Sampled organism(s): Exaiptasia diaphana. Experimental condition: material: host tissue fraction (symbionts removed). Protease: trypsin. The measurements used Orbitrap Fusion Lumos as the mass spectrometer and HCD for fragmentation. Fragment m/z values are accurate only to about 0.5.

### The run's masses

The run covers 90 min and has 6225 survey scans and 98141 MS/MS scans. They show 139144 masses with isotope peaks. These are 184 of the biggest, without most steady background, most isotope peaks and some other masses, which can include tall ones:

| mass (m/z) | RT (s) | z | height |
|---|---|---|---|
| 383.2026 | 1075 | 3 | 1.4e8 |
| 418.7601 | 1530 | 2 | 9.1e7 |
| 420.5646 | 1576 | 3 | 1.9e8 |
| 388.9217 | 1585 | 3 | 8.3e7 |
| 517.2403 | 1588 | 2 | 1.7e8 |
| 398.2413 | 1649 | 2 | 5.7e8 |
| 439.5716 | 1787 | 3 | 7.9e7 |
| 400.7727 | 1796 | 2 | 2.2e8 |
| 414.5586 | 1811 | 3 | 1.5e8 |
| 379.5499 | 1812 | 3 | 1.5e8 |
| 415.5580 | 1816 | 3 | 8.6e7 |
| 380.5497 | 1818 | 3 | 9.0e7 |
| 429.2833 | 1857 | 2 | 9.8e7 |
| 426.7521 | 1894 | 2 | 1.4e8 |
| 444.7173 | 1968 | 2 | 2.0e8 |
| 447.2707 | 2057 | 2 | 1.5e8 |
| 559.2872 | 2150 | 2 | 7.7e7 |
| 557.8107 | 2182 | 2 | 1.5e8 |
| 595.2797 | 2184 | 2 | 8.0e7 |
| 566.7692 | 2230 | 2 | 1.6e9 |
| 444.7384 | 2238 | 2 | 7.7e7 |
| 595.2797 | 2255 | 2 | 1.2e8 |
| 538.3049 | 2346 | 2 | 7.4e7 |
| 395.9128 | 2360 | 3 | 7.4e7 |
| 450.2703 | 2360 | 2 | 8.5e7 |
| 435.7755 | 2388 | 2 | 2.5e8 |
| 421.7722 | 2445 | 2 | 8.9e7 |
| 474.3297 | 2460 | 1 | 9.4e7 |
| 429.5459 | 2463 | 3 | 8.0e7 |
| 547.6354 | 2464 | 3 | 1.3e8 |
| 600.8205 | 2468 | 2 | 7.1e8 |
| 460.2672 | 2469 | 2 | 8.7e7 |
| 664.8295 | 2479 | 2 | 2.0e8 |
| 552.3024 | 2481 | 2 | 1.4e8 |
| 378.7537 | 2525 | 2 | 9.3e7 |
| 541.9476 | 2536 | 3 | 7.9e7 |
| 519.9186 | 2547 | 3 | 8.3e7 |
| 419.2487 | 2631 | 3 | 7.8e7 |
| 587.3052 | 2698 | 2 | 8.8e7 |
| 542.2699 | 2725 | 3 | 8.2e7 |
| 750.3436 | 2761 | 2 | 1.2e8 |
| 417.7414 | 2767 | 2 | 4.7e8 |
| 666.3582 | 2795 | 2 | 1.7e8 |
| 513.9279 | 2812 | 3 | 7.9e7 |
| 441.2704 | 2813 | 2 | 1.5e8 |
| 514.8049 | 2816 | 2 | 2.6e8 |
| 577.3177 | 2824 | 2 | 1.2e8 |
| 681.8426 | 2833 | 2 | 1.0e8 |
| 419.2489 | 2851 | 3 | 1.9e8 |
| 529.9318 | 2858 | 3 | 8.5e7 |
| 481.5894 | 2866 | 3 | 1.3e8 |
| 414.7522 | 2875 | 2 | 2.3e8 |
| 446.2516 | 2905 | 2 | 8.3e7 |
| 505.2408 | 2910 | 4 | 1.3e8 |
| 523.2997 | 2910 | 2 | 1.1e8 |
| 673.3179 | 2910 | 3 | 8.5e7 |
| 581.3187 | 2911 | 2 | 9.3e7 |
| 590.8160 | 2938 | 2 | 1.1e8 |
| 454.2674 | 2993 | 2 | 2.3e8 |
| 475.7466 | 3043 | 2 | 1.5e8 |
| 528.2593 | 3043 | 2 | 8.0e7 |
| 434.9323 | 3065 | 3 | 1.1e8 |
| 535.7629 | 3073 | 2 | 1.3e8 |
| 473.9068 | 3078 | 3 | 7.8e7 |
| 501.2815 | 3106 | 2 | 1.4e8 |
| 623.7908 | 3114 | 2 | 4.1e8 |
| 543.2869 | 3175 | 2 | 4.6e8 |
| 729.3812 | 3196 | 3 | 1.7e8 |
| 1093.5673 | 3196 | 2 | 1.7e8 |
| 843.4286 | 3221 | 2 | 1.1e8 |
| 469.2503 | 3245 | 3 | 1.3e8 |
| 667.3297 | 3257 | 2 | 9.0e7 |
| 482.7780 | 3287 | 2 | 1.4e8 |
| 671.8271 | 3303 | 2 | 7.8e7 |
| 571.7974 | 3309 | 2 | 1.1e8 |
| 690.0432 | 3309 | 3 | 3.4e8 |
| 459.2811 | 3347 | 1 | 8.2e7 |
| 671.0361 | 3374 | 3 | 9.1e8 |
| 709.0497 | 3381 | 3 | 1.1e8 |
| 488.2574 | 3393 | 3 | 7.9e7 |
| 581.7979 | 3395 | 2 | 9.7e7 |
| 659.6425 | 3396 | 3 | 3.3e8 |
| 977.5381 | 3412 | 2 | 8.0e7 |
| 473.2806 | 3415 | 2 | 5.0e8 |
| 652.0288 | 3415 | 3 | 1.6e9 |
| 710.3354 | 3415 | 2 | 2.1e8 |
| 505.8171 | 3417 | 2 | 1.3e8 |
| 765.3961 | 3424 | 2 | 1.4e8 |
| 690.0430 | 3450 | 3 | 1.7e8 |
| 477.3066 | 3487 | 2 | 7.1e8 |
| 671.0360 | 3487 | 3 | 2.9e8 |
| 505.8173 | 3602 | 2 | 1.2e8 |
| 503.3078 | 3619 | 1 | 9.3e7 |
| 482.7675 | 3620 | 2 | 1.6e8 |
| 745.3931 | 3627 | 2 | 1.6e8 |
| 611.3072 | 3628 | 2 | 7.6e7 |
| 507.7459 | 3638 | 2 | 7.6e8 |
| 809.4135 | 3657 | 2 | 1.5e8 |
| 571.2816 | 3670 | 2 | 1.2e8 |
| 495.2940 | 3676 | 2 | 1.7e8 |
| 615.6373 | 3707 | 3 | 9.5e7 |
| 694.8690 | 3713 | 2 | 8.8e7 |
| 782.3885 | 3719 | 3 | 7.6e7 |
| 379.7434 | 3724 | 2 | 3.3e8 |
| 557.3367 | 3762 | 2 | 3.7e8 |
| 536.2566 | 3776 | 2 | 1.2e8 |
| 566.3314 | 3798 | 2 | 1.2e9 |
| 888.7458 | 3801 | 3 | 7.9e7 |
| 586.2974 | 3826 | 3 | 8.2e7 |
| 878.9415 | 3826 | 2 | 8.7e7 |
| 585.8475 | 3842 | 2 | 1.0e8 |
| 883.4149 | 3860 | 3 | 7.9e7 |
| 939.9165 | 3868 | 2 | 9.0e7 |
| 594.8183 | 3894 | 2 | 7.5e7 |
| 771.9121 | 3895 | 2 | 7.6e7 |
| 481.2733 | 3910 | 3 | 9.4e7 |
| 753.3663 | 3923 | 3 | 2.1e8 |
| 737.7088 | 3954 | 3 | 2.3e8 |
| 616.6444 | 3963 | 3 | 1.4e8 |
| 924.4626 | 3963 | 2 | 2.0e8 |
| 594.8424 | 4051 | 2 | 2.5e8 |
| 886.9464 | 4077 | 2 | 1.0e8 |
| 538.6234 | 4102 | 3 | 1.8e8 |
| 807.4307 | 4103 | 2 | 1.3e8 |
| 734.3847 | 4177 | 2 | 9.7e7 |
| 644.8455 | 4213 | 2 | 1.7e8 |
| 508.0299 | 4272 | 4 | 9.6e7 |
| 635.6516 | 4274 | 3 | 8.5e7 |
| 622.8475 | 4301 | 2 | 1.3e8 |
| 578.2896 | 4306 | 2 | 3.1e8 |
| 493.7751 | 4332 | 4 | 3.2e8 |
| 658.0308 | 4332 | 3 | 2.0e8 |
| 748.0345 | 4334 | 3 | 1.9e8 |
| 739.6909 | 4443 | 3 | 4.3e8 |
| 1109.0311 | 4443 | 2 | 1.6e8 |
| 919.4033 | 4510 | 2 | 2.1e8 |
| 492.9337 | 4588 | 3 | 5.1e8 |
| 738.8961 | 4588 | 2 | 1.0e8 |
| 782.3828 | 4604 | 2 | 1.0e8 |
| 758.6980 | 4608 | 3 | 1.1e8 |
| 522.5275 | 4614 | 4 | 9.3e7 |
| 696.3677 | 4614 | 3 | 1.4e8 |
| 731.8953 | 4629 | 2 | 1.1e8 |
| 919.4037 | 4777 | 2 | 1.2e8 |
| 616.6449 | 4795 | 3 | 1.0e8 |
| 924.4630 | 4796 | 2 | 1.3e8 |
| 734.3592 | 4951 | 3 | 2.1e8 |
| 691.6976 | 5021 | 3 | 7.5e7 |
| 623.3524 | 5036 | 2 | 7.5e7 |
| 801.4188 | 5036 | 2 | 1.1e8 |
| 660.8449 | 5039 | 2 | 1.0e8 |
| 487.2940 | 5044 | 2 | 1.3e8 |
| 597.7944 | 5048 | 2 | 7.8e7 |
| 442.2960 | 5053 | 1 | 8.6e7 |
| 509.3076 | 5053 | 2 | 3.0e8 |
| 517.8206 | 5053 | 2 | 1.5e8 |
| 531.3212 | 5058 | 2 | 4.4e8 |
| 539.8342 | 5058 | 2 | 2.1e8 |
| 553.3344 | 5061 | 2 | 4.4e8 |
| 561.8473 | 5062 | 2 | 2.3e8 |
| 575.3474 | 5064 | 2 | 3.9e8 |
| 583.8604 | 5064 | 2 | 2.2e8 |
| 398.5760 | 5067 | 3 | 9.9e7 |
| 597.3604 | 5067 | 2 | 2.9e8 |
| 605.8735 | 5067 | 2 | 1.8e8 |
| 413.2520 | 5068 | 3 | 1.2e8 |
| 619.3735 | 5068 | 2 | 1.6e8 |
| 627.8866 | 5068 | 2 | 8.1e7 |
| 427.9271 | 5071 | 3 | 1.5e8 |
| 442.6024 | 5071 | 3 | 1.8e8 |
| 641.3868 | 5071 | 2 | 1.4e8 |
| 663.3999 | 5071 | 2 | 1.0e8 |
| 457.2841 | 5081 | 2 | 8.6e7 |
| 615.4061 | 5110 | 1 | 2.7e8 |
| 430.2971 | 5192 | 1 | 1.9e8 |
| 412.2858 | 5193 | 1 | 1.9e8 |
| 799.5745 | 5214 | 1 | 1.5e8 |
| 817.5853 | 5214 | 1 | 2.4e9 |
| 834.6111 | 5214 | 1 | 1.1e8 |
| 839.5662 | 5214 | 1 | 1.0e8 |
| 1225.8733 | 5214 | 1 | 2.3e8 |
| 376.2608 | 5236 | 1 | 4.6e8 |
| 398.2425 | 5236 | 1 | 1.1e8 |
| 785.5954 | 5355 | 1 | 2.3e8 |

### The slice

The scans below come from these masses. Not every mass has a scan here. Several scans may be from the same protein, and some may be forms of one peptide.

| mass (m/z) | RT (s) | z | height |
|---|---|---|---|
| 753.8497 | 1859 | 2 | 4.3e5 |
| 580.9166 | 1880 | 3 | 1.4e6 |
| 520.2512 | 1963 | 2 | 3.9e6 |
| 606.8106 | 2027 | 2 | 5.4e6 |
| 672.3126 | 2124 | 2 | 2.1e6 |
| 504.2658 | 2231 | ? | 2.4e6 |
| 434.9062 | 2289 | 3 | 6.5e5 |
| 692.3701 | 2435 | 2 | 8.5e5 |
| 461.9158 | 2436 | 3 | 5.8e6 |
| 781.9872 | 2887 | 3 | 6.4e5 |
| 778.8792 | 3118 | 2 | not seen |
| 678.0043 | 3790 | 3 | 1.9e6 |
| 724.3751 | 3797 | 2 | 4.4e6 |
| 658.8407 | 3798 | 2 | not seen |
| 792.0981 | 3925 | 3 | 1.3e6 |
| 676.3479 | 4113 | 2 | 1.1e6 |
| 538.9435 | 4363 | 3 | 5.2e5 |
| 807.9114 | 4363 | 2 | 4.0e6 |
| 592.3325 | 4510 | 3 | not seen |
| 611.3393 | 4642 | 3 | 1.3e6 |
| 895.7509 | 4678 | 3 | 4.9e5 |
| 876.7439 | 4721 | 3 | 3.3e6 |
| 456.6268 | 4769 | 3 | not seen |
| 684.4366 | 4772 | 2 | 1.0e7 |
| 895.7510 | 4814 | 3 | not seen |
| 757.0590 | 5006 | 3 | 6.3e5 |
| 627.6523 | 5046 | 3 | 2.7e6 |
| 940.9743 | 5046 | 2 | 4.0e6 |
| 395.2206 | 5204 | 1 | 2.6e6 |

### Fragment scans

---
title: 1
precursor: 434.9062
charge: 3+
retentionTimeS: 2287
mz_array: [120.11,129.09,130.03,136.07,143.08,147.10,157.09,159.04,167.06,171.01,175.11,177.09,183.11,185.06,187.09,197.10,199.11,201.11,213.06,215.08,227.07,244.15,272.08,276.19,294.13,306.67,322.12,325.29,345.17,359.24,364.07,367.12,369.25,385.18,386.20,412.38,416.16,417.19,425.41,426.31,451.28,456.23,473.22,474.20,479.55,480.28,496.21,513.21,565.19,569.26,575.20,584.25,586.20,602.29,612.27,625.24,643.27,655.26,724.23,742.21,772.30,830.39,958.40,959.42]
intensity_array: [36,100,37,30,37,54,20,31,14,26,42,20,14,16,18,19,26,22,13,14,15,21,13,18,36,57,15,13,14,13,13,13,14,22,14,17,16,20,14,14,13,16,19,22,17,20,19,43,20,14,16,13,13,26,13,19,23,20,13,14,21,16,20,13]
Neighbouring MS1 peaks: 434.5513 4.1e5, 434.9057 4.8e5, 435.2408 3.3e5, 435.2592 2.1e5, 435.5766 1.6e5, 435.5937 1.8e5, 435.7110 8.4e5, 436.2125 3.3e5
Call: SSGIGADIEAVRK
Probability: 98%
Identified fragments: 129.09 y1-H2O; 147.10 y1; 157.09 b2-H2O; 175.11 b2; 345.17 b4; 385.18 y3-NH3 or b5-NH3; 416.16 y7(2+) or b9(2+); 451.28 y8(2+) or b10(2+); 456.23 y4-NH3; 473.22 y4 or b6; 602.29 y5; 830.39 y7 or b9; 958.40 y9; 959.42 y9 iso1

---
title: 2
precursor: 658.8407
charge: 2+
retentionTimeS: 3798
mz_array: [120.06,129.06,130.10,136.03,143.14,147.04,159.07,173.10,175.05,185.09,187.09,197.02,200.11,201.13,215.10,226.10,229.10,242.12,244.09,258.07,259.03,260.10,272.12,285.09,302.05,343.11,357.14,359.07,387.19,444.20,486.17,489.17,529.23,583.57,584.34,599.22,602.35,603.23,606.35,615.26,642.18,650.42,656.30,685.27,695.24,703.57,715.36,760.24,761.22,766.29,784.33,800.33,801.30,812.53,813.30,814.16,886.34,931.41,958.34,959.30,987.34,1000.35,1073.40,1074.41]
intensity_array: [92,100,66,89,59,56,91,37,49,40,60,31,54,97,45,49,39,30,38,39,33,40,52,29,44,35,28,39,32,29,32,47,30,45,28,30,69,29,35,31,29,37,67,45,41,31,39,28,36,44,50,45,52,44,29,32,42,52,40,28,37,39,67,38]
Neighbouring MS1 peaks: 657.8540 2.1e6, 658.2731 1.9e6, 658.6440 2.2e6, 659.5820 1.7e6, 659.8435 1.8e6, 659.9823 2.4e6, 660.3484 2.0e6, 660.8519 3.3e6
Call: GSVDDQIINDLK
Probability: 99%
Identified fragments: 129.06 y1-H2O; 147.04 y1; 226.10 b3-H2O; 242.12 y2-H2O; 244.09 b3; 260.10 y2; 357.14 y3-H2O; 359.07 b4; 489.17 y4; 602.35 y5; 603.23 y5 iso1; 715.36 y6; 958.34 y8; 959.30 y8 iso1; 1073.40 y9; 1074.41 y9 iso1

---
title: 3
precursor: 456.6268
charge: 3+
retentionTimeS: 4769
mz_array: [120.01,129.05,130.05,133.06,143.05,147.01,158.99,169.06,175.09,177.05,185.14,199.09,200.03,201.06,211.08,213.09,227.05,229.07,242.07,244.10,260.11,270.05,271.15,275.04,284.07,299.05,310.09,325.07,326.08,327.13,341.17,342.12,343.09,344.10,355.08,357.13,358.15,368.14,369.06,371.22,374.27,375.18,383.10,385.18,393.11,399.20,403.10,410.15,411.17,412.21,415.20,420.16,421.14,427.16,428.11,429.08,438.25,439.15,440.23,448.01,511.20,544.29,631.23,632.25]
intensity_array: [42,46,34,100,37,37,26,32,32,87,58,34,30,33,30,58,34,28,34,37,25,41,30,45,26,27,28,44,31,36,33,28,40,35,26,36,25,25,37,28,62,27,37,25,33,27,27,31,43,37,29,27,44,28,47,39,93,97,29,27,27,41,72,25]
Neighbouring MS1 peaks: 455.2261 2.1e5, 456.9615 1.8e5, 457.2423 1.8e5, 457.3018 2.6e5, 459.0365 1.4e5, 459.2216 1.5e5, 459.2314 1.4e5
Call: VLILGAGLSGIVAGK
Probability: 99%
Identified fragments: 129.05 y1-H2O; 147.01 y1; 185.14 a2; 213.09 b2; 275.04 y3; 369.06 b8(2+); 374.27 y4; 439.15 b4; 440.23 b4 iso1; 544.29 y6; 631.23 y7; 632.25 y7 iso1

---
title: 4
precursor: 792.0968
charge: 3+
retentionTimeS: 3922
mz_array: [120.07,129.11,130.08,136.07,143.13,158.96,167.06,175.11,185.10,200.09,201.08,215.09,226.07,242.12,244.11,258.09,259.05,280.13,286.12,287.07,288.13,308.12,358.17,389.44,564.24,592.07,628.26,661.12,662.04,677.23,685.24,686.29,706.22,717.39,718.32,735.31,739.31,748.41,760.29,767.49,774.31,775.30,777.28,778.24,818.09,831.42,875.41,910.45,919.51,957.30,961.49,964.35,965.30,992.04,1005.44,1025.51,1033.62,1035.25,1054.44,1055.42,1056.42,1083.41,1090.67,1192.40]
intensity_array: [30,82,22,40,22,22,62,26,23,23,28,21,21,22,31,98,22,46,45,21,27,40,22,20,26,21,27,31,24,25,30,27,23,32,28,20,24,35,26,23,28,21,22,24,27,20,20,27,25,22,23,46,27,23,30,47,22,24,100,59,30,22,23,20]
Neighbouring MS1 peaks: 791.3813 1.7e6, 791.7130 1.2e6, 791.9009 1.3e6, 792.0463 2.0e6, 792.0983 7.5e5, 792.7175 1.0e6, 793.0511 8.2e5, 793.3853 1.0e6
Call: H[Carbamidomethyl]IQQLTADLDKPQRPLTTEL
Probability: 35%
Identified fragments: 167.06 a1; 280.13 a2; 308.12 b2; 564.24 b4; 592.07 y10(2+); 661.12 b11(2+); 677.23 b5; 706.22 y12(2+); 748.41 b19(3+); 760.29 b6-H2O; 778.24 b6; 831.42 b7-H2O; 957.30 y8; 964.35 b8; 965.30 b8 iso1; 1054.44 y9; 1055.42 y9 iso1; 1090.67 y19(2+); 1192.40 b10

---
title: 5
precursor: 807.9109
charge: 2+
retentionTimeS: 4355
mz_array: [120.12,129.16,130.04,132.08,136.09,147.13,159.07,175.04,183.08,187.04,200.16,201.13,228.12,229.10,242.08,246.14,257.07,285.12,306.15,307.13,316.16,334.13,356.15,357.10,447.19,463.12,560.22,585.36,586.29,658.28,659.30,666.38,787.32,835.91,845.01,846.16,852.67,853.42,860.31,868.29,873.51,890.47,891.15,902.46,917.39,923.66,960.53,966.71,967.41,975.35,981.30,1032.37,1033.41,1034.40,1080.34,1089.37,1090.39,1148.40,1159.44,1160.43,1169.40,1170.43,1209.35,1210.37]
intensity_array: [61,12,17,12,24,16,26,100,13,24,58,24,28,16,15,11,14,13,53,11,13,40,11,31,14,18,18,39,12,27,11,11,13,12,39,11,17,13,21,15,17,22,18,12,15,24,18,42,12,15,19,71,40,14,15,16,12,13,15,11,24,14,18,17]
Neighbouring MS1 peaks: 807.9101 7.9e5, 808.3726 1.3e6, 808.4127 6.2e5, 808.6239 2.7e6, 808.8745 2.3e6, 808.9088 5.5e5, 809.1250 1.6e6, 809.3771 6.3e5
Call: NIEVNEENILNWK
Probability: 90%
Identified fragments: 129.16 y1-H2O; 130.04 y1-NH3; 147.13 y1; 159.07 immonium W; 200.16 a2; 228.12 b2; 316.16 y2-NH3; 357.10 b3; 447.19 y3; 560.22 y4; 787.32 y6; 1159.44 y9; 1160.43 y9 iso1

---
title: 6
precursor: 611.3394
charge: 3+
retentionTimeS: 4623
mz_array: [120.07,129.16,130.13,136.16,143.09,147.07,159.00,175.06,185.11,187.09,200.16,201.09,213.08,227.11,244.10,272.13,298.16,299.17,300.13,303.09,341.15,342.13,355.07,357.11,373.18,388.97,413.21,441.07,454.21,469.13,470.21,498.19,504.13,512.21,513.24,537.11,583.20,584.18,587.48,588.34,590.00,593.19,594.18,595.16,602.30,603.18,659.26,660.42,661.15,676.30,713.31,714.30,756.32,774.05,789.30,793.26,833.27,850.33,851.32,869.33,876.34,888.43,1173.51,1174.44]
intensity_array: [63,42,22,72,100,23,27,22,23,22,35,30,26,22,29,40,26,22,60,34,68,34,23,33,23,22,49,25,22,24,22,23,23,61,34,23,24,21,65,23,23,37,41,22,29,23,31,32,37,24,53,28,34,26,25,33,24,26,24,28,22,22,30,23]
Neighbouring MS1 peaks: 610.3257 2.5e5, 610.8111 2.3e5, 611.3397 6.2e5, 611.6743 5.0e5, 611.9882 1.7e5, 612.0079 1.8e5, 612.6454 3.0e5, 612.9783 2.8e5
Call: [Carbamidomethyl]-IEIVFPAEYPFKPPK
Probability: 65%
Also possible: IE[Carbamidomethyl]IVFPAEYPFKPPK, 10%
Identified fragments, taking the likeliest candidate: 120.07 immonium F; 136.16 immonium Y; 143.09 a1; 147.07 y1; 244.10 y2; 272.13 a2; 300.13 b2; 341.15 y3; 357.11 y6(2+); 413.21 b3; 441.07 y11(3+); 469.13 y4; 512.21 b4; 587.48 y10(2+); 659.26 b5; 661.15 y11(2+); 713.31 y6; 714.30 y6 iso1; 756.32 b6; 876.34 y7; 1173.51 y10; 1174.44 y10 iso1

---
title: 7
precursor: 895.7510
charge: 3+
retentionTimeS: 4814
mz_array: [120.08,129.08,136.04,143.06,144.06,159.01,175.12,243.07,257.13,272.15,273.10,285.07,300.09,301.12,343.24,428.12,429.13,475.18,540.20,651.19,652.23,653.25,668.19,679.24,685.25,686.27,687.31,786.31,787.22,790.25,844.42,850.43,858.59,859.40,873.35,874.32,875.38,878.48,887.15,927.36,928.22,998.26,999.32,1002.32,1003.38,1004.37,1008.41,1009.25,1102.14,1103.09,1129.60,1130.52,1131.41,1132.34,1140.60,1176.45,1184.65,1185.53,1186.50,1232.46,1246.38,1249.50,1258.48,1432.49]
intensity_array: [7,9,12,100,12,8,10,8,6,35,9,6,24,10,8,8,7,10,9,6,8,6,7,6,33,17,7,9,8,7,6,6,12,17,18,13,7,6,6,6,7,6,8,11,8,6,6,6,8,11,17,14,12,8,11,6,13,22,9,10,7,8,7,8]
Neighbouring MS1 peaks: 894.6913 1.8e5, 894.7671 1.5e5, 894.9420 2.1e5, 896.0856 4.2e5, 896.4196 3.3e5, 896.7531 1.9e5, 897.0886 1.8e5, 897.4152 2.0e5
Call: [Carbamidomethyl]-IEQGANWIHFADDEESTPIWNR
Probability: 60%
Also possible: IE[Carbamidomethyl]QGANWIHFADDEESTPIWNR, 25%
Identified fragments, taking the likeliest candidate: 120.08 immonium F; 143.06 a1; 159.01 immonium W; 175.12 y1; 243.07 b4(2+); 272.15 a2; 300.09 b2; 343.24 y5(2+); 428.12 b3; 475.18 y3; 652.23 b6-H2O; 668.19 y5-NH3; 685.25 y5; 686.27 y5 iso1; 786.31 y6; 790.25 y13(2+); 873.35 y7; 874.32 y7 iso1; 999.32 y16-H2O(2+); 1002.32 y8; 1003.38 y8 iso1; 1008.41 y16(2+); 1129.60 y19(2+); 1131.41 y9; 1132.34 y9 iso1; 1184.65 y20-H2O(2+); 1246.38 y10; 1258.48 y21(2+); 1432.49 y12

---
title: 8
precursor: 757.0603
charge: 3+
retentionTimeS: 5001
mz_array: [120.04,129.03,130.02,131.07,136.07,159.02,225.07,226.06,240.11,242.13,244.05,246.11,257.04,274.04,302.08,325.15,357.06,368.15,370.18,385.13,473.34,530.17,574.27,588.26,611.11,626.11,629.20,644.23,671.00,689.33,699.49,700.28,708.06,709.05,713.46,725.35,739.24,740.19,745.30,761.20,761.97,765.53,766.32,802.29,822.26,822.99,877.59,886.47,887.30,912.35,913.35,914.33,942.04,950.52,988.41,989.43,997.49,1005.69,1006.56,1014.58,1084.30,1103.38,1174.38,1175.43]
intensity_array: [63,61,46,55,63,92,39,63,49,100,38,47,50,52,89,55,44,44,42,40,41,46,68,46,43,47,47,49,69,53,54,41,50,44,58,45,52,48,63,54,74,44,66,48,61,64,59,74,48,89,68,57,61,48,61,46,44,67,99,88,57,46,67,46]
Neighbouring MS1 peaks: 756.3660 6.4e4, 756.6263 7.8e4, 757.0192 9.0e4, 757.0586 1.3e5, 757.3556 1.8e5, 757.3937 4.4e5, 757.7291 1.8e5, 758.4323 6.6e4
Call: LQQQQIDQLADWLDKAEAR
Probability: 99%
Identified fragments: 159.02 immonium W; 242.13 b2; 246.11 y2; 370.18 b3; 574.27 y5; 588.26 y10(2+); 626.11 b5; 644.23 y11(2+); 689.33 y6; 739.24 b6; 766.32 y13(2+); 802.29 y7; 822.26 y14(2+); 886.47 y15(2+); 912.35 b15(2+); 950.52 y16(2+); 988.41 y8; 989.43 y8 iso1; 1014.58 y17(2+); 1103.38 y9; 1174.38 y10; 1175.43 y10 iso1

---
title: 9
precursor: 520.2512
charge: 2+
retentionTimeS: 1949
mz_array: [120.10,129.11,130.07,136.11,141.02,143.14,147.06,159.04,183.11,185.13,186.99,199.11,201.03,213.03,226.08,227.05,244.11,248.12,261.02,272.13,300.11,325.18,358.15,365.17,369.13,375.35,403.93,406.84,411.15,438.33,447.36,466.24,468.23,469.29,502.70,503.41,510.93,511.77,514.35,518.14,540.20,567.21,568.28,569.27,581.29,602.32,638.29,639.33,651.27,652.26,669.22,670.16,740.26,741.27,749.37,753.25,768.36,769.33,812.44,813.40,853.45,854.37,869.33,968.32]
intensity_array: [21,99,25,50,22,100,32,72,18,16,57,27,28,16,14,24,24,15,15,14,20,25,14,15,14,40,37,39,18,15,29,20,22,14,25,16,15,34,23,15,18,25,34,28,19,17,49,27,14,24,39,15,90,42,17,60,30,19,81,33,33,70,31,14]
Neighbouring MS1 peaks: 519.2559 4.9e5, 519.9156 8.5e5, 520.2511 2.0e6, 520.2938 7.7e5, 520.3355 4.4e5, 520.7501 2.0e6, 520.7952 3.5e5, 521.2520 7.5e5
Call: ADIAEEYTK
Probability: 99%
Identified fragments: 129.11 y1-H2O; 136.11 immonium Y; 147.06 y1; 159.04 a2; 186.99 b2; 248.12 y2; 272.13 a3; 300.11 b3; 411.15 y3; 540.20 y4; 651.27 y5-H2O; 652.26 y5-NH3; 669.22 y5; 670.16 y5 iso1; 740.26 y6; 741.27 y6 iso1; 853.45 y7; 968.32 y8

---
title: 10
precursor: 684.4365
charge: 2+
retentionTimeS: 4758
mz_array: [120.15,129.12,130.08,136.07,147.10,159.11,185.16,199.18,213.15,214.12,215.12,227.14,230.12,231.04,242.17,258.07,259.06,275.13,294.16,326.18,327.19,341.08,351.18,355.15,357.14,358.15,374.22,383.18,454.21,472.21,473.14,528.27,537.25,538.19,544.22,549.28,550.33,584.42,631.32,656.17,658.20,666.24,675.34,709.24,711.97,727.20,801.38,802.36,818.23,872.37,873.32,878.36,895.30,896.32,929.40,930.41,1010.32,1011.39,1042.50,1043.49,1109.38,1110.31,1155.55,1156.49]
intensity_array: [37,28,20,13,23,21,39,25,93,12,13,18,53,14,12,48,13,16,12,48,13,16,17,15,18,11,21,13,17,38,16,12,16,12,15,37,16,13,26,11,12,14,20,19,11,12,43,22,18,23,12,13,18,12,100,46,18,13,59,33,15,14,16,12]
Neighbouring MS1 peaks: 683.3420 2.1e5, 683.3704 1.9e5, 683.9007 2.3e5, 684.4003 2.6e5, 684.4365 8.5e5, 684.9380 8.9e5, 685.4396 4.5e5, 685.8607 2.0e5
The same neutral mass as scan 3, at another charge and at about the same time. The peaks in common include scan 3's b2, y1, y3, y4, y6 and y7.
Call: VLILGAGLSGIVAGK
Probability: 99%
Identified fragments: 147.10 y1; 185.16 a2; 213.15 b2; 258.07 y3-NH3; 275.13 y3; 326.18 b3; 357.14 y4-NH3; 374.22 y4; 544.22 y6; 549.28 b6-H2O; 550.33 b6-H2O iso1; 631.32 y7; 675.34 parent-H2O(2+); 801.38 y9; 802.36 y9 iso1; 872.37 y10; 873.32 y10 iso1; 929.40 y11; 930.41 y11 iso1; 1042.50 y12; 1043.49 y12 iso1; 1155.55 y13; 1156.49 y13 iso1

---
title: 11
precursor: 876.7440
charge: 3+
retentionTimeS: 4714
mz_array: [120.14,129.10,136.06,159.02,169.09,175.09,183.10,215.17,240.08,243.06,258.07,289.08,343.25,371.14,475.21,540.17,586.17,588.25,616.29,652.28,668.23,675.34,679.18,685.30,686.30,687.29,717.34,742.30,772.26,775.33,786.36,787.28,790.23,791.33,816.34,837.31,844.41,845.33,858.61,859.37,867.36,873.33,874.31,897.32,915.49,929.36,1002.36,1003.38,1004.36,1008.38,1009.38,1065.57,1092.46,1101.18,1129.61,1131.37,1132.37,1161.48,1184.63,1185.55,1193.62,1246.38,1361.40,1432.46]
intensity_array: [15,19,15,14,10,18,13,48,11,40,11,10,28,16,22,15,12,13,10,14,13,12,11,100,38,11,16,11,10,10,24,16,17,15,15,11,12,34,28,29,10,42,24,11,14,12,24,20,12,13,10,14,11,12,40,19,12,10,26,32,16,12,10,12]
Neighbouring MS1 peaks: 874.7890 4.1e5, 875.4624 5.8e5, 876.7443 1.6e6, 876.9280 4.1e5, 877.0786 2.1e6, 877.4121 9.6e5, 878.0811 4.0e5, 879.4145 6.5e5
Call: IEQGANWIHFADDEESTPIWNR
Probability: 99%
Identified fragments: 120.14 immonium F; 159.02 immonium W; 175.09 y1; 215.17 a2; 243.06 b2; 289.08 y2; 343.25 y5(2+) or a3; 371.14 b3; 475.21 y3; 588.25 y4; 685.30 y5; 686.30 y5 iso1; 786.36 y6; 787.28 y6 iso1; 790.23 y13(2+) or y20-H2O(3+); 859.37 y14(2+); 873.33 y7; 874.31 y7 iso1; 915.49 y15(2+); 1002.36 y8; 1008.38 y16(2+); 1065.57 y17(2+); 1101.18 y18(2+); 1129.61 y19(2+); 1131.37 y9; 1132.37 y9 iso1; 1161.48 b20-H2O(2+); 1184.63 y20-H2O(2+); 1193.62 y20(2+); 1246.38 y10; 1361.40 y11; 1432.46 y12

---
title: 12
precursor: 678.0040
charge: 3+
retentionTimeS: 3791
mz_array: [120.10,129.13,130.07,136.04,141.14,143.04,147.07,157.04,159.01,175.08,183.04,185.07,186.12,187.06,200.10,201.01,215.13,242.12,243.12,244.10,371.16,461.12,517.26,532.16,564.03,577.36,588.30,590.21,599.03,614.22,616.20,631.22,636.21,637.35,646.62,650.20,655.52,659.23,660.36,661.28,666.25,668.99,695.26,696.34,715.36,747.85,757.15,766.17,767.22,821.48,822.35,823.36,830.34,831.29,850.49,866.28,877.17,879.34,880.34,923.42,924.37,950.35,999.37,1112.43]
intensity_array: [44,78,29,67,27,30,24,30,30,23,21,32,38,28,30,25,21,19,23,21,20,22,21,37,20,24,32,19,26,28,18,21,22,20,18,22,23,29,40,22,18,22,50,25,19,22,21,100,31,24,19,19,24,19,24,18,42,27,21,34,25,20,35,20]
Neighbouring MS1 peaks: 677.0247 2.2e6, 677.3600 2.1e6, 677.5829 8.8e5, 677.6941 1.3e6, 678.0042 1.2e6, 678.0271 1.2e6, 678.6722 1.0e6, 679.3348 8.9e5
Call: no peptide assigned

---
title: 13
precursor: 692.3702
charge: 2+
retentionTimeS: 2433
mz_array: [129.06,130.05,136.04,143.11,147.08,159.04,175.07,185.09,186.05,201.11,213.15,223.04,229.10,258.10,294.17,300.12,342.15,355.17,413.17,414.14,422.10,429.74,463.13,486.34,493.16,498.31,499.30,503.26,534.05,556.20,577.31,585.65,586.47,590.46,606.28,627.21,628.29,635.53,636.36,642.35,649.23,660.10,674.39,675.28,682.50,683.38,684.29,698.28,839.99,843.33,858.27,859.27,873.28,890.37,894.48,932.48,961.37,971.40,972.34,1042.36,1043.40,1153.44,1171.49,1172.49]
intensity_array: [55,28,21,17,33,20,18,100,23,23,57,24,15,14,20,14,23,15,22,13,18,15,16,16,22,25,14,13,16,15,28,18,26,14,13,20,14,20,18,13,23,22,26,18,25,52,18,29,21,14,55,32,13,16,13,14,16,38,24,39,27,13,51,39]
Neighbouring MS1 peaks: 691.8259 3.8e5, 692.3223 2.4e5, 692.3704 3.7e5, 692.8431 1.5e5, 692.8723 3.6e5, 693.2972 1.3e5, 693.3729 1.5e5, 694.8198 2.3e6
Call: LVEALC[Carbamidomethyl]AEHTIK
Probability: 99%
Identified fragments: 129.06 y1-H2O; 147.08 y1; 185.09 a2; 213.15 b2; 342.15 b3; 413.17 b4; 429.74 y7(2+); 486.34 y8(2+); 498.31 y4; 586.47 y10(2+); 627.21 y5; 683.38 parent-H2O(2+); 698.28 y6; 858.27 y7; 859.27 y7 iso1; 971.40 y8; 972.34 y8 iso1; 1042.36 y9; 1043.40 y9 iso1; 1153.44 y10-H2O; 1171.49 y10; 1172.49 y10 iso1

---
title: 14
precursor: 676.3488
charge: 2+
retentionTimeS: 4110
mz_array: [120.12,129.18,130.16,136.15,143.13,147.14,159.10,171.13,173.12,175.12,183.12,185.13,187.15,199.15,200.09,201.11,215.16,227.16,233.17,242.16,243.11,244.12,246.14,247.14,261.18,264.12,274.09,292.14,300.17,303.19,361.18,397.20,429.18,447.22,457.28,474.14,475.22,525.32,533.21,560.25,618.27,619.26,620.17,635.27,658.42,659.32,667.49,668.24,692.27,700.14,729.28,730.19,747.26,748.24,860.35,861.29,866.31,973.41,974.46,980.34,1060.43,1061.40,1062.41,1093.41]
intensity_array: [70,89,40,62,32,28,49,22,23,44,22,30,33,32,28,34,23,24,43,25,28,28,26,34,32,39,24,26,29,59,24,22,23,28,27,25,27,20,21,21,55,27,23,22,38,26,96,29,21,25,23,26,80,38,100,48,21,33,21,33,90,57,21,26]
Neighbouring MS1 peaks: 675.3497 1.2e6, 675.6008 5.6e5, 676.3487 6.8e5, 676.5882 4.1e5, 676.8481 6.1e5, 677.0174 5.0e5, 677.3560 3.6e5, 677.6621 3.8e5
Call: QYSILESLDGAR
Probability: 99%
Identified fragments: 136.15 immonium Y; 175.12 y1; 246.14 y2; 264.12 a2; 274.09 b2-H2O; 292.14 b2; 303.19 y3; 474.14 b4-H2O; 475.22 b4-NH3; 618.27 y6; 619.26 y6 iso1; 667.49 parent-H2O(2+); 729.28 y7-H2O; 747.26 y7; 748.24 y7 iso1; 860.35 y8; 861.29 y8 iso1; 973.41 y9; 974.46 y9 iso1; 1060.43 y10; 1061.40 y10 iso1

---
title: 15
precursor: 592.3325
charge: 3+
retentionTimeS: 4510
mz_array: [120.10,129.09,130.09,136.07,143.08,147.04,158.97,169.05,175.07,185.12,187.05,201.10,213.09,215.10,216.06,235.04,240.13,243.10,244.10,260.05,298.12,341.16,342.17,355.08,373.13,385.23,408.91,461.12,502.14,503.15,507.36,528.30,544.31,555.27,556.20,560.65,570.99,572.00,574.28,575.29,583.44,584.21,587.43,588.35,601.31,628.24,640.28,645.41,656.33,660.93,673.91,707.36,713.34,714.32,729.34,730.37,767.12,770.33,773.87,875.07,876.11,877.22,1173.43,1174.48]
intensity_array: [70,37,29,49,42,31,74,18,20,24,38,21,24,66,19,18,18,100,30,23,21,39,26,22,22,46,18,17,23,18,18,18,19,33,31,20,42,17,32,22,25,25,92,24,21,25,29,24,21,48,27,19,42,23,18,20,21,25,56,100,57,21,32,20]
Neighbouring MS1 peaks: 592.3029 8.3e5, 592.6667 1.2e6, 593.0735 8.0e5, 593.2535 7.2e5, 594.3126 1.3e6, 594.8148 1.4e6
Call: IEIVFPAEYPFKPPK
Probability: 99%
Identified fragments: 120.10 immonium F; 129.09 y1-H2O; 136.07 immonium Y; 147.04 y1; 215.10 a2; 243.10 b2; 244.10 y2; 341.16 y3; 587.43 y10(2+); 660.93 y11(2+); 713.34 y6; 714.32 y6 iso1; 767.12 y13(2+); 770.33 b7; 1173.43 y10; 1174.48 y10 iso1

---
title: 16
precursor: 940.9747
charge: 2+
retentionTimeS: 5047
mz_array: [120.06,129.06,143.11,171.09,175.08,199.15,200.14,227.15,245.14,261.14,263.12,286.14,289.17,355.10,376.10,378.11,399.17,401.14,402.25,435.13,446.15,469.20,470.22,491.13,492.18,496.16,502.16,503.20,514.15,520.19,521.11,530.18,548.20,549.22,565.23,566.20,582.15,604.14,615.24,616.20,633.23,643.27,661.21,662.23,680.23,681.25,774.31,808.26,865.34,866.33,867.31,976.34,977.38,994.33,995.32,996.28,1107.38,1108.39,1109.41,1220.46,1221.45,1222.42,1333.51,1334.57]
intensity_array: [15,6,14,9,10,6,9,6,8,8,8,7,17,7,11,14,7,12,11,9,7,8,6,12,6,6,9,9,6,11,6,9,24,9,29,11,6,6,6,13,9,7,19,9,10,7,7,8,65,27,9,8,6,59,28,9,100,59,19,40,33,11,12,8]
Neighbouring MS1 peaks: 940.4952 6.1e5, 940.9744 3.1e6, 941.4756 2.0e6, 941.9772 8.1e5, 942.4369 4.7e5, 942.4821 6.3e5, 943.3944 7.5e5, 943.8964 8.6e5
Call: GIDDFLLLEGQN[Deamidated]YIGGR
Probability: 90%
Identified fragments: 120.06 immonium F; 143.11 a2; 171.09 b2; 175.08 y1; 286.14 b3; 289.17 y3; 401.14 b4; 520.19 a5; 530.18 b5-H2O; 548.20 b5; 549.22 b5 iso1; 565.23 y5; 566.20 y5 iso1; 633.23 a6; 643.27 b6-H2O; 661.21 b6; 680.23 y6; 774.31 b7; 808.26 y7; 865.34 y8; 866.33 y8 iso1; 976.34 y9-H2O; 994.33 y9; 995.32 y9 iso1; 1107.38 y10; 1108.39 y10 iso1; 1220.46 y11; 1221.45 y11 iso1; 1333.51 y12; 1334.57 y12 iso1

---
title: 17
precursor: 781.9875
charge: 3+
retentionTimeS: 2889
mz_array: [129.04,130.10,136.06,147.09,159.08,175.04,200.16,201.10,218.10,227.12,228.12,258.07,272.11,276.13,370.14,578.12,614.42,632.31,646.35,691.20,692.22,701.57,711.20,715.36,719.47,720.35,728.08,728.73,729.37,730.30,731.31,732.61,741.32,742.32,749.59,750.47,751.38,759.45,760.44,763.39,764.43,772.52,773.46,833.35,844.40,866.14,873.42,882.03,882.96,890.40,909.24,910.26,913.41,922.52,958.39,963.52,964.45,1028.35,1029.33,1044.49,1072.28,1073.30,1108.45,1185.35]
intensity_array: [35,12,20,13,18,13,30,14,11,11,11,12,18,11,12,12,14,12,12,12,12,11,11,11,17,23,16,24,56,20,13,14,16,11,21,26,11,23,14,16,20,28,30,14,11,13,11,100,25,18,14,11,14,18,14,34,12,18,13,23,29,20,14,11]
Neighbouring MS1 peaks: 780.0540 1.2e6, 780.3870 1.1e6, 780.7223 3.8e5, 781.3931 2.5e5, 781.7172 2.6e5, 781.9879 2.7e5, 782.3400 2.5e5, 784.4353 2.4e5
Call: GGSGC[Carbamidomethyl]YPLDDHLYC[Carbamidomethyl]QEC[Carbamidomethyl]NAK
Probability: 99%
Identified fragments: 129.04 y1-H2O; 136.06 immonium Y; 147.09 y1; 200.16 y2-H2O; 218.10 y2; 719.47 y11(2+); 833.35 y13(2+); 882.03 y14(2+); 909.24 y7; 963.52 y15(2+); 1072.28 y8 or y17(2+); 1185.35 y9

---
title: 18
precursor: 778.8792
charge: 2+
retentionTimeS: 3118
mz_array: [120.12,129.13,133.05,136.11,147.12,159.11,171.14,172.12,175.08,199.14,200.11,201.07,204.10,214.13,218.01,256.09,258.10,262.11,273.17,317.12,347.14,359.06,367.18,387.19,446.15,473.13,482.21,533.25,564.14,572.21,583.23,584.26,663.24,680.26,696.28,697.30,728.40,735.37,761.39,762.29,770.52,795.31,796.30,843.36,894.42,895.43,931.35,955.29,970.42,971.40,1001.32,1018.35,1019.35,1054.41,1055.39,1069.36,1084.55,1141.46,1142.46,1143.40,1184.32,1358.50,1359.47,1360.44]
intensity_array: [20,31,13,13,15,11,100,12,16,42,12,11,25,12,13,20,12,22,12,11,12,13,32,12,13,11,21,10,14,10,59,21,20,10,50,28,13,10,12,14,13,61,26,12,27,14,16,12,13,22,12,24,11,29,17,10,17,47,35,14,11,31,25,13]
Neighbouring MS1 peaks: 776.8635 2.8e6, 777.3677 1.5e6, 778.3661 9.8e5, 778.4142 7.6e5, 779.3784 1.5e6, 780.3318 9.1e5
Call: VVGC[Carbamidomethyl]SC[Carbamidomethyl]VVITDYGK
Probability: 99%
Identified fragments: 129.13 y1-H2O; 136.11 immonium Y; 147.12 y1; 171.14 a2; 199.14 b2; 204.10 y2; 256.09 b3; 367.18 y3; 482.21 y4; 583.23 y5; 584.26 y5 iso1; 663.24 b6; 696.28 y6; 697.30 y6 iso1; 762.29 b7; 795.31 y7; 796.30 y7 iso1; 843.36 b8-H2O; 894.42 y8; 895.43 y8 iso1; 1054.41 y9; 1055.39 y9 iso1; 1141.46 y10; 1142.46 y10 iso1; 1358.50 y12; 1359.47 y12 iso1

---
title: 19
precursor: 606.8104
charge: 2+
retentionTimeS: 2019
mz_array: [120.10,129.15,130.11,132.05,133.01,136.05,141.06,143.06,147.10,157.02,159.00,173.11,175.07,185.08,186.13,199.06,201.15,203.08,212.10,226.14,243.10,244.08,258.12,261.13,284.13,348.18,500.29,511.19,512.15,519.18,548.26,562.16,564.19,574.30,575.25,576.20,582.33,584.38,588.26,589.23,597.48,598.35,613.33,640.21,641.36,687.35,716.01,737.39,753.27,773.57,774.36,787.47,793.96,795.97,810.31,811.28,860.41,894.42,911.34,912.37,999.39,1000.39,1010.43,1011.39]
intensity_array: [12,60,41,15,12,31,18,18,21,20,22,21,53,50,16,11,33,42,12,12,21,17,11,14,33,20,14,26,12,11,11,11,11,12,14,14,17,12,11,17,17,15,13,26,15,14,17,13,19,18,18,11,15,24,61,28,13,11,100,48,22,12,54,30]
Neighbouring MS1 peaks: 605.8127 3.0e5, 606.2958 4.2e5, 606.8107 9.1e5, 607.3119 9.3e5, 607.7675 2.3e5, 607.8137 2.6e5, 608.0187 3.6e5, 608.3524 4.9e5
Call: TTVTGIEYSNK
Probability: 99%
Identified fragments: 136.05 immonium Y; 147.10 y1; 175.07 a2; 185.08 b2-H2O; 203.08 b2; 243.10 y2-H2O; 261.13 y2; 284.13 b3-H2O; 348.18 y3; 511.19 y4; 640.21 y5; 753.27 y6; 810.31 y7; 811.28 y7 iso1; 911.34 y8; 912.37 y8 iso1; 1010.43 y9; 1011.39 y9 iso1

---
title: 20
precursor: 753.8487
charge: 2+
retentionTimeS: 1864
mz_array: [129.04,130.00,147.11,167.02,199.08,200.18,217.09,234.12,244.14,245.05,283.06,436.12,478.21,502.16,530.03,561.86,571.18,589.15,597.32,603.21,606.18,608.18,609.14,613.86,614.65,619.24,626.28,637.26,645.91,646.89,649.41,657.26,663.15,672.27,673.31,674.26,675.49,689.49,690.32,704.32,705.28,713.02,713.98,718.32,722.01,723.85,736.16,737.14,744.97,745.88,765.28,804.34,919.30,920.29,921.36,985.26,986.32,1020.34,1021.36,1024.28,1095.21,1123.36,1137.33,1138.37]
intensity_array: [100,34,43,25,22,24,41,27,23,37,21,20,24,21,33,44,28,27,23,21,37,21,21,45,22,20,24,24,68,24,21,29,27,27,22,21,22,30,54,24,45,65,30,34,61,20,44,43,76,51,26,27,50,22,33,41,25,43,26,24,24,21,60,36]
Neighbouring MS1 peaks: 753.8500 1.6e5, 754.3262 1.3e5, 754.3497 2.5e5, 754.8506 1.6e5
Call: ESPAHDVVM[Oxidation]QYSK
Probability: 99%
Identified fragments: 129.04 y1-H2O; 147.11 y1; 199.08 b2-H2O; 217.09 b2; 234.12 y2; 561.86 y9(2+); 597.32 y10(2+); 619.24 b6-H2O; 637.26 b6; 645.91 y11(2+); 672.27 y5; 689.49 y12(2+); 736.16 b7; 744.97 parent-H2O(2+); 985.26 y8; 986.32 y8 iso1

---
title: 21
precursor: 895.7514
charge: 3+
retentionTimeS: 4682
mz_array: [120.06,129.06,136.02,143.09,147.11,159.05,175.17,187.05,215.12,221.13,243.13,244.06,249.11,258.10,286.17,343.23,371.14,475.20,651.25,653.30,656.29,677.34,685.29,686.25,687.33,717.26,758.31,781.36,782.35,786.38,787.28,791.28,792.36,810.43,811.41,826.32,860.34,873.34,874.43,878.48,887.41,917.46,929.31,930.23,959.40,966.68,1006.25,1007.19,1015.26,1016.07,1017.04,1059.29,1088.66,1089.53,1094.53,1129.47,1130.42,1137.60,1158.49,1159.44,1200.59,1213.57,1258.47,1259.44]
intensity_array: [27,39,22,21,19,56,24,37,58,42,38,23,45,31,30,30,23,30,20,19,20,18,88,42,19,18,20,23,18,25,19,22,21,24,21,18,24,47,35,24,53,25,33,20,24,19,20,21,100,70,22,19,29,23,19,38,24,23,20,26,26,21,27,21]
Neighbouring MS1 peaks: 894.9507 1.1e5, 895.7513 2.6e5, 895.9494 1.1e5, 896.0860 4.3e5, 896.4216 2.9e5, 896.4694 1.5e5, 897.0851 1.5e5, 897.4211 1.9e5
Call: IEQGANWIH[Carbamidomethyl]FADDEESTPIWNR
Probability: 15%
Also possible: IEQGANWIHFADDEE[Carbamidomethyl]STPIWNR, 10%
Identified fragments, taking the likeliest candidate: 120.06 immonium F; 159.05 immonium W; 175.17 y1; 215.12 a2; 243.13 b2; 343.23 a3 or y5(2+); 371.14 b3; 475.20 y3; 685.29 y5; 686.25 y5 iso1; 717.26 y12(2+); 781.36 b7-H2O or y13-H2O(2+); 786.38 y6; 873.34 y7; 878.48 y14-H2O(2+); 887.41 y14(2+); 1129.47 y18(2+); 1158.49 y19(2+)

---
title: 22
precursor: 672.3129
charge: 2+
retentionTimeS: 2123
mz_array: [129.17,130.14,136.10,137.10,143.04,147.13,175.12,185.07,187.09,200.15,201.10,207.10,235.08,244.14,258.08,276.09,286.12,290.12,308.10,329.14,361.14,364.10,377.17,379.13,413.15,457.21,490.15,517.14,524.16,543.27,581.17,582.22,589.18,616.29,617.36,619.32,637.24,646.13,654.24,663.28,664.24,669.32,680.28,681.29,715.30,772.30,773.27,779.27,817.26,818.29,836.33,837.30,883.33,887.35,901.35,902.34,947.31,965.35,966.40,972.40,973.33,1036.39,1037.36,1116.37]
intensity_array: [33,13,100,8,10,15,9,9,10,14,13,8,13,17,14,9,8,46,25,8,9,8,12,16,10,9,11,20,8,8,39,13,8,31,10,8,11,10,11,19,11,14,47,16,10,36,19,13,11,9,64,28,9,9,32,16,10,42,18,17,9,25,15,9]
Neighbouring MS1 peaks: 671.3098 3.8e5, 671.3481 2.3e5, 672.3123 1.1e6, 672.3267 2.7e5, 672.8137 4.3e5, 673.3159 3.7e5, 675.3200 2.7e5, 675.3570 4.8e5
Call: GSYAEGVVGM[Oxidation]TEK
Probability: 99%
Identified fragments: 129.17 y1-H2O; 136.10 immonium Y; 147.13 y1; 258.08 y2-H2O; 276.09 y2; 290.12 b3-H2O; 308.10 b3; 361.14 b4-H2O; 377.17 y3; 379.13 b4; 490.15 b5-H2O; 524.16 y4; 581.17 y5; 582.22 y5 iso1; 646.13 b7-H2O; 680.28 y6; 681.29 y6 iso1; 779.27 y7; 836.33 y8; 837.30 y8 iso1; 965.35 y9; 966.40 y9 iso1; 1036.39 y10; 1037.36 y10 iso1

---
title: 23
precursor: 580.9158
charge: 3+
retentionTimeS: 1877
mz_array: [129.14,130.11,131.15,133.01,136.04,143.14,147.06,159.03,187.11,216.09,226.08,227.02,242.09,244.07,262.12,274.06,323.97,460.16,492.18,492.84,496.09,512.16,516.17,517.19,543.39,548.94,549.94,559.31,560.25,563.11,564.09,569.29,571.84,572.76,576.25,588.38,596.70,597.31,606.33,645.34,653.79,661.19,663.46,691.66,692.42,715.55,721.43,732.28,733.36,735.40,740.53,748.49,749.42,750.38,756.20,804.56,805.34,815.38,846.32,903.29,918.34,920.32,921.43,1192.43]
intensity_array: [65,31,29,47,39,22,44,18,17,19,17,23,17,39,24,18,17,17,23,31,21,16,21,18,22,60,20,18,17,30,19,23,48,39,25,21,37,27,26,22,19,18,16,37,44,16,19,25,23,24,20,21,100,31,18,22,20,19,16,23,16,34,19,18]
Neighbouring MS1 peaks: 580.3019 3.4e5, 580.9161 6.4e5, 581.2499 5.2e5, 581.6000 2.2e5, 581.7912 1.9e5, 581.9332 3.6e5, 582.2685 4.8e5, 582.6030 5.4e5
Call: DQDGNDITDRDAYDK
Probability: 99%
Identified fragments: 129.14 y1-H2O; 136.04 immonium Y; 147.06 y1; 216.09 a2; 226.08 b2-H2O; 227.02 b2-NH3; 244.07 b2; 262.12 y2; 492.18 y8(2+); 496.09 y4; 512.16 b5-H2O; 548.94 y9(2+); 606.33 y10(2+); 645.34 b6; 663.46 y11(2+); 691.66 y12(2+); 740.53 b13(2+) or y13-H2O(2+); 749.42 y13(2+)

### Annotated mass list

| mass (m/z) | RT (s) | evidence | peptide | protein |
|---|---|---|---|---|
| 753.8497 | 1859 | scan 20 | ESPAHDVVM[Oxidation]QYSK | 40S ribosomal protein S12 (A0A913WST4) |
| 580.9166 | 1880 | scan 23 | DQDGNDITDRDAYDK | Amine oxidase (A0A913X916) |
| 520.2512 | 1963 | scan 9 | ADIAEEYTK | E2 ubiquitin-conjugating enzyme (A0A913WSW8) |
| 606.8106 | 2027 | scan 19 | TTVTGIEYSNK | Amine oxidase (A0A913X916) |
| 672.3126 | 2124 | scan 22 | GSYAEGVVGM[Oxidation]TEK | Amine oxidase (A0A913X916) |
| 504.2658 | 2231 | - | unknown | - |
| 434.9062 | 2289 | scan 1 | SSGIGADIEAVRK | Dystrophin (A0A913WTM4) |
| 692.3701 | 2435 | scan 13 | LVEALC[Carbamidomethyl]AEHTIK | 40S ribosomal protein S12 (A0A913WST4) |
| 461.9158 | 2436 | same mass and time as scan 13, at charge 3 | LVEALC[Carbamidomethyl]AEHTIK | 40S ribosomal protein S12 (A0A913WST4) |
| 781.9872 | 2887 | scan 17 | GGSGC[Carbamidomethyl]YPLDDHLYC[Carbamidomethyl]QEC[Carbamidomethyl]NAK | Zyxin (A0A913YH93) |
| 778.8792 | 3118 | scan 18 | VVGC[Carbamidomethyl]SC[Carbamidomethyl]VVITDYGK | 40S ribosomal protein S12 (A0A913WST4) |
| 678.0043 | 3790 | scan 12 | unknown | - |
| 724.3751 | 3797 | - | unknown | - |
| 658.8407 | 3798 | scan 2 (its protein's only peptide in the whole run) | GSVDDQIINDLK | COMM domain-containing protein (A0A913WUE6) (rests on one peptide) |
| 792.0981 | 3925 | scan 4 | H[Carbamidomethyl]IQQLTADLDKPQRPLTTEL (only a guess) | Zyxin (A0A913YH93), if the peptide is right |
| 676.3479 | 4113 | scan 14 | QYSILESLDGAR | Dystrophin (A0A913WTM4) |
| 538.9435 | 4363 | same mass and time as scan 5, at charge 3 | NIEVNEENILNWK | E2 ubiquitin-conjugating enzyme (A0A913WSW8) |
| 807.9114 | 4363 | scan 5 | NIEVNEENILNWK | E2 ubiquitin-conjugating enzyme (A0A913WSW8) |
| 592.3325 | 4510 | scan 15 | IEIVFPAEYPFKPPK | E2 ubiquitin-conjugating enzyme (A0A913WSW8) |
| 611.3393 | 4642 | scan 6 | [Carbamidomethyl]-IEIVFPAEYPFKPPK (uncertain) | E2 ubiquitin-conjugating enzyme (A0A913WSW8), if the peptide is right |
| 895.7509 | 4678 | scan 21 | IEQGANWIH[Carbamidomethyl]FADDEESTPIWNR (only a guess) | Amine oxidase (A0A913X916), if the peptide is right |
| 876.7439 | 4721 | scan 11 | IEQGANWIHFADDEESTPIWNR | Amine oxidase (A0A913X916) |
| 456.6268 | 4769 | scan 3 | VLILGAGLSGIVAGK | Amine oxidase (A0A913X916) |
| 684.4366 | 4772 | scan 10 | VLILGAGLSGIVAGK | Amine oxidase (A0A913X916) |
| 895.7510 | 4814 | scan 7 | [Carbamidomethyl]-IEQGANWIHFADDEESTPIWNR (site uncertain) | Amine oxidase (A0A913X916) |
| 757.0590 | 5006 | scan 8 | LQQQQIDQLADWLDKAEAR | Dystrophin (A0A913WTM4) |
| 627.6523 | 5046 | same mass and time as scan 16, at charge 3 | GIDDFLLLEGQN[Deamidated]YIGGR | a variant or close relative of Amine oxidase (A0A913X916) |
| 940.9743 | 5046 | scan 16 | GIDDFLLLEGQN[Deamidated]YIGGR | a variant or close relative of Amine oxidase (A0A913X916) |
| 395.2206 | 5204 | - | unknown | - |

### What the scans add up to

- Scans 1, 8 and 14: 3 peptides of Dystrophin (A0A913WTM4). These scans cover residues 67-85, 89-101 and 327-338 of its 820 residues.
- Scans 3, 7, 10, 11, 16, 19, 22 and 23: 6 peptides of Amine oxidase (A0A913X916) or of its close relatives. Scan 21 may belong here too.
- Scans 5, 9 and 15: 3 peptides of E2 ubiquitin-conjugating enzyme (A0A913WSW8). These scans cover residues 24-36, 53-67 and 123-131 of its 153 residues. Scan 6 may belong here too.
- Scans 13, 18 and 20: 3 peptides of 40S ribosomal protein S12 (A0A913WST4). These scans cover residues 70-81 and 109-135 of its 140 residues.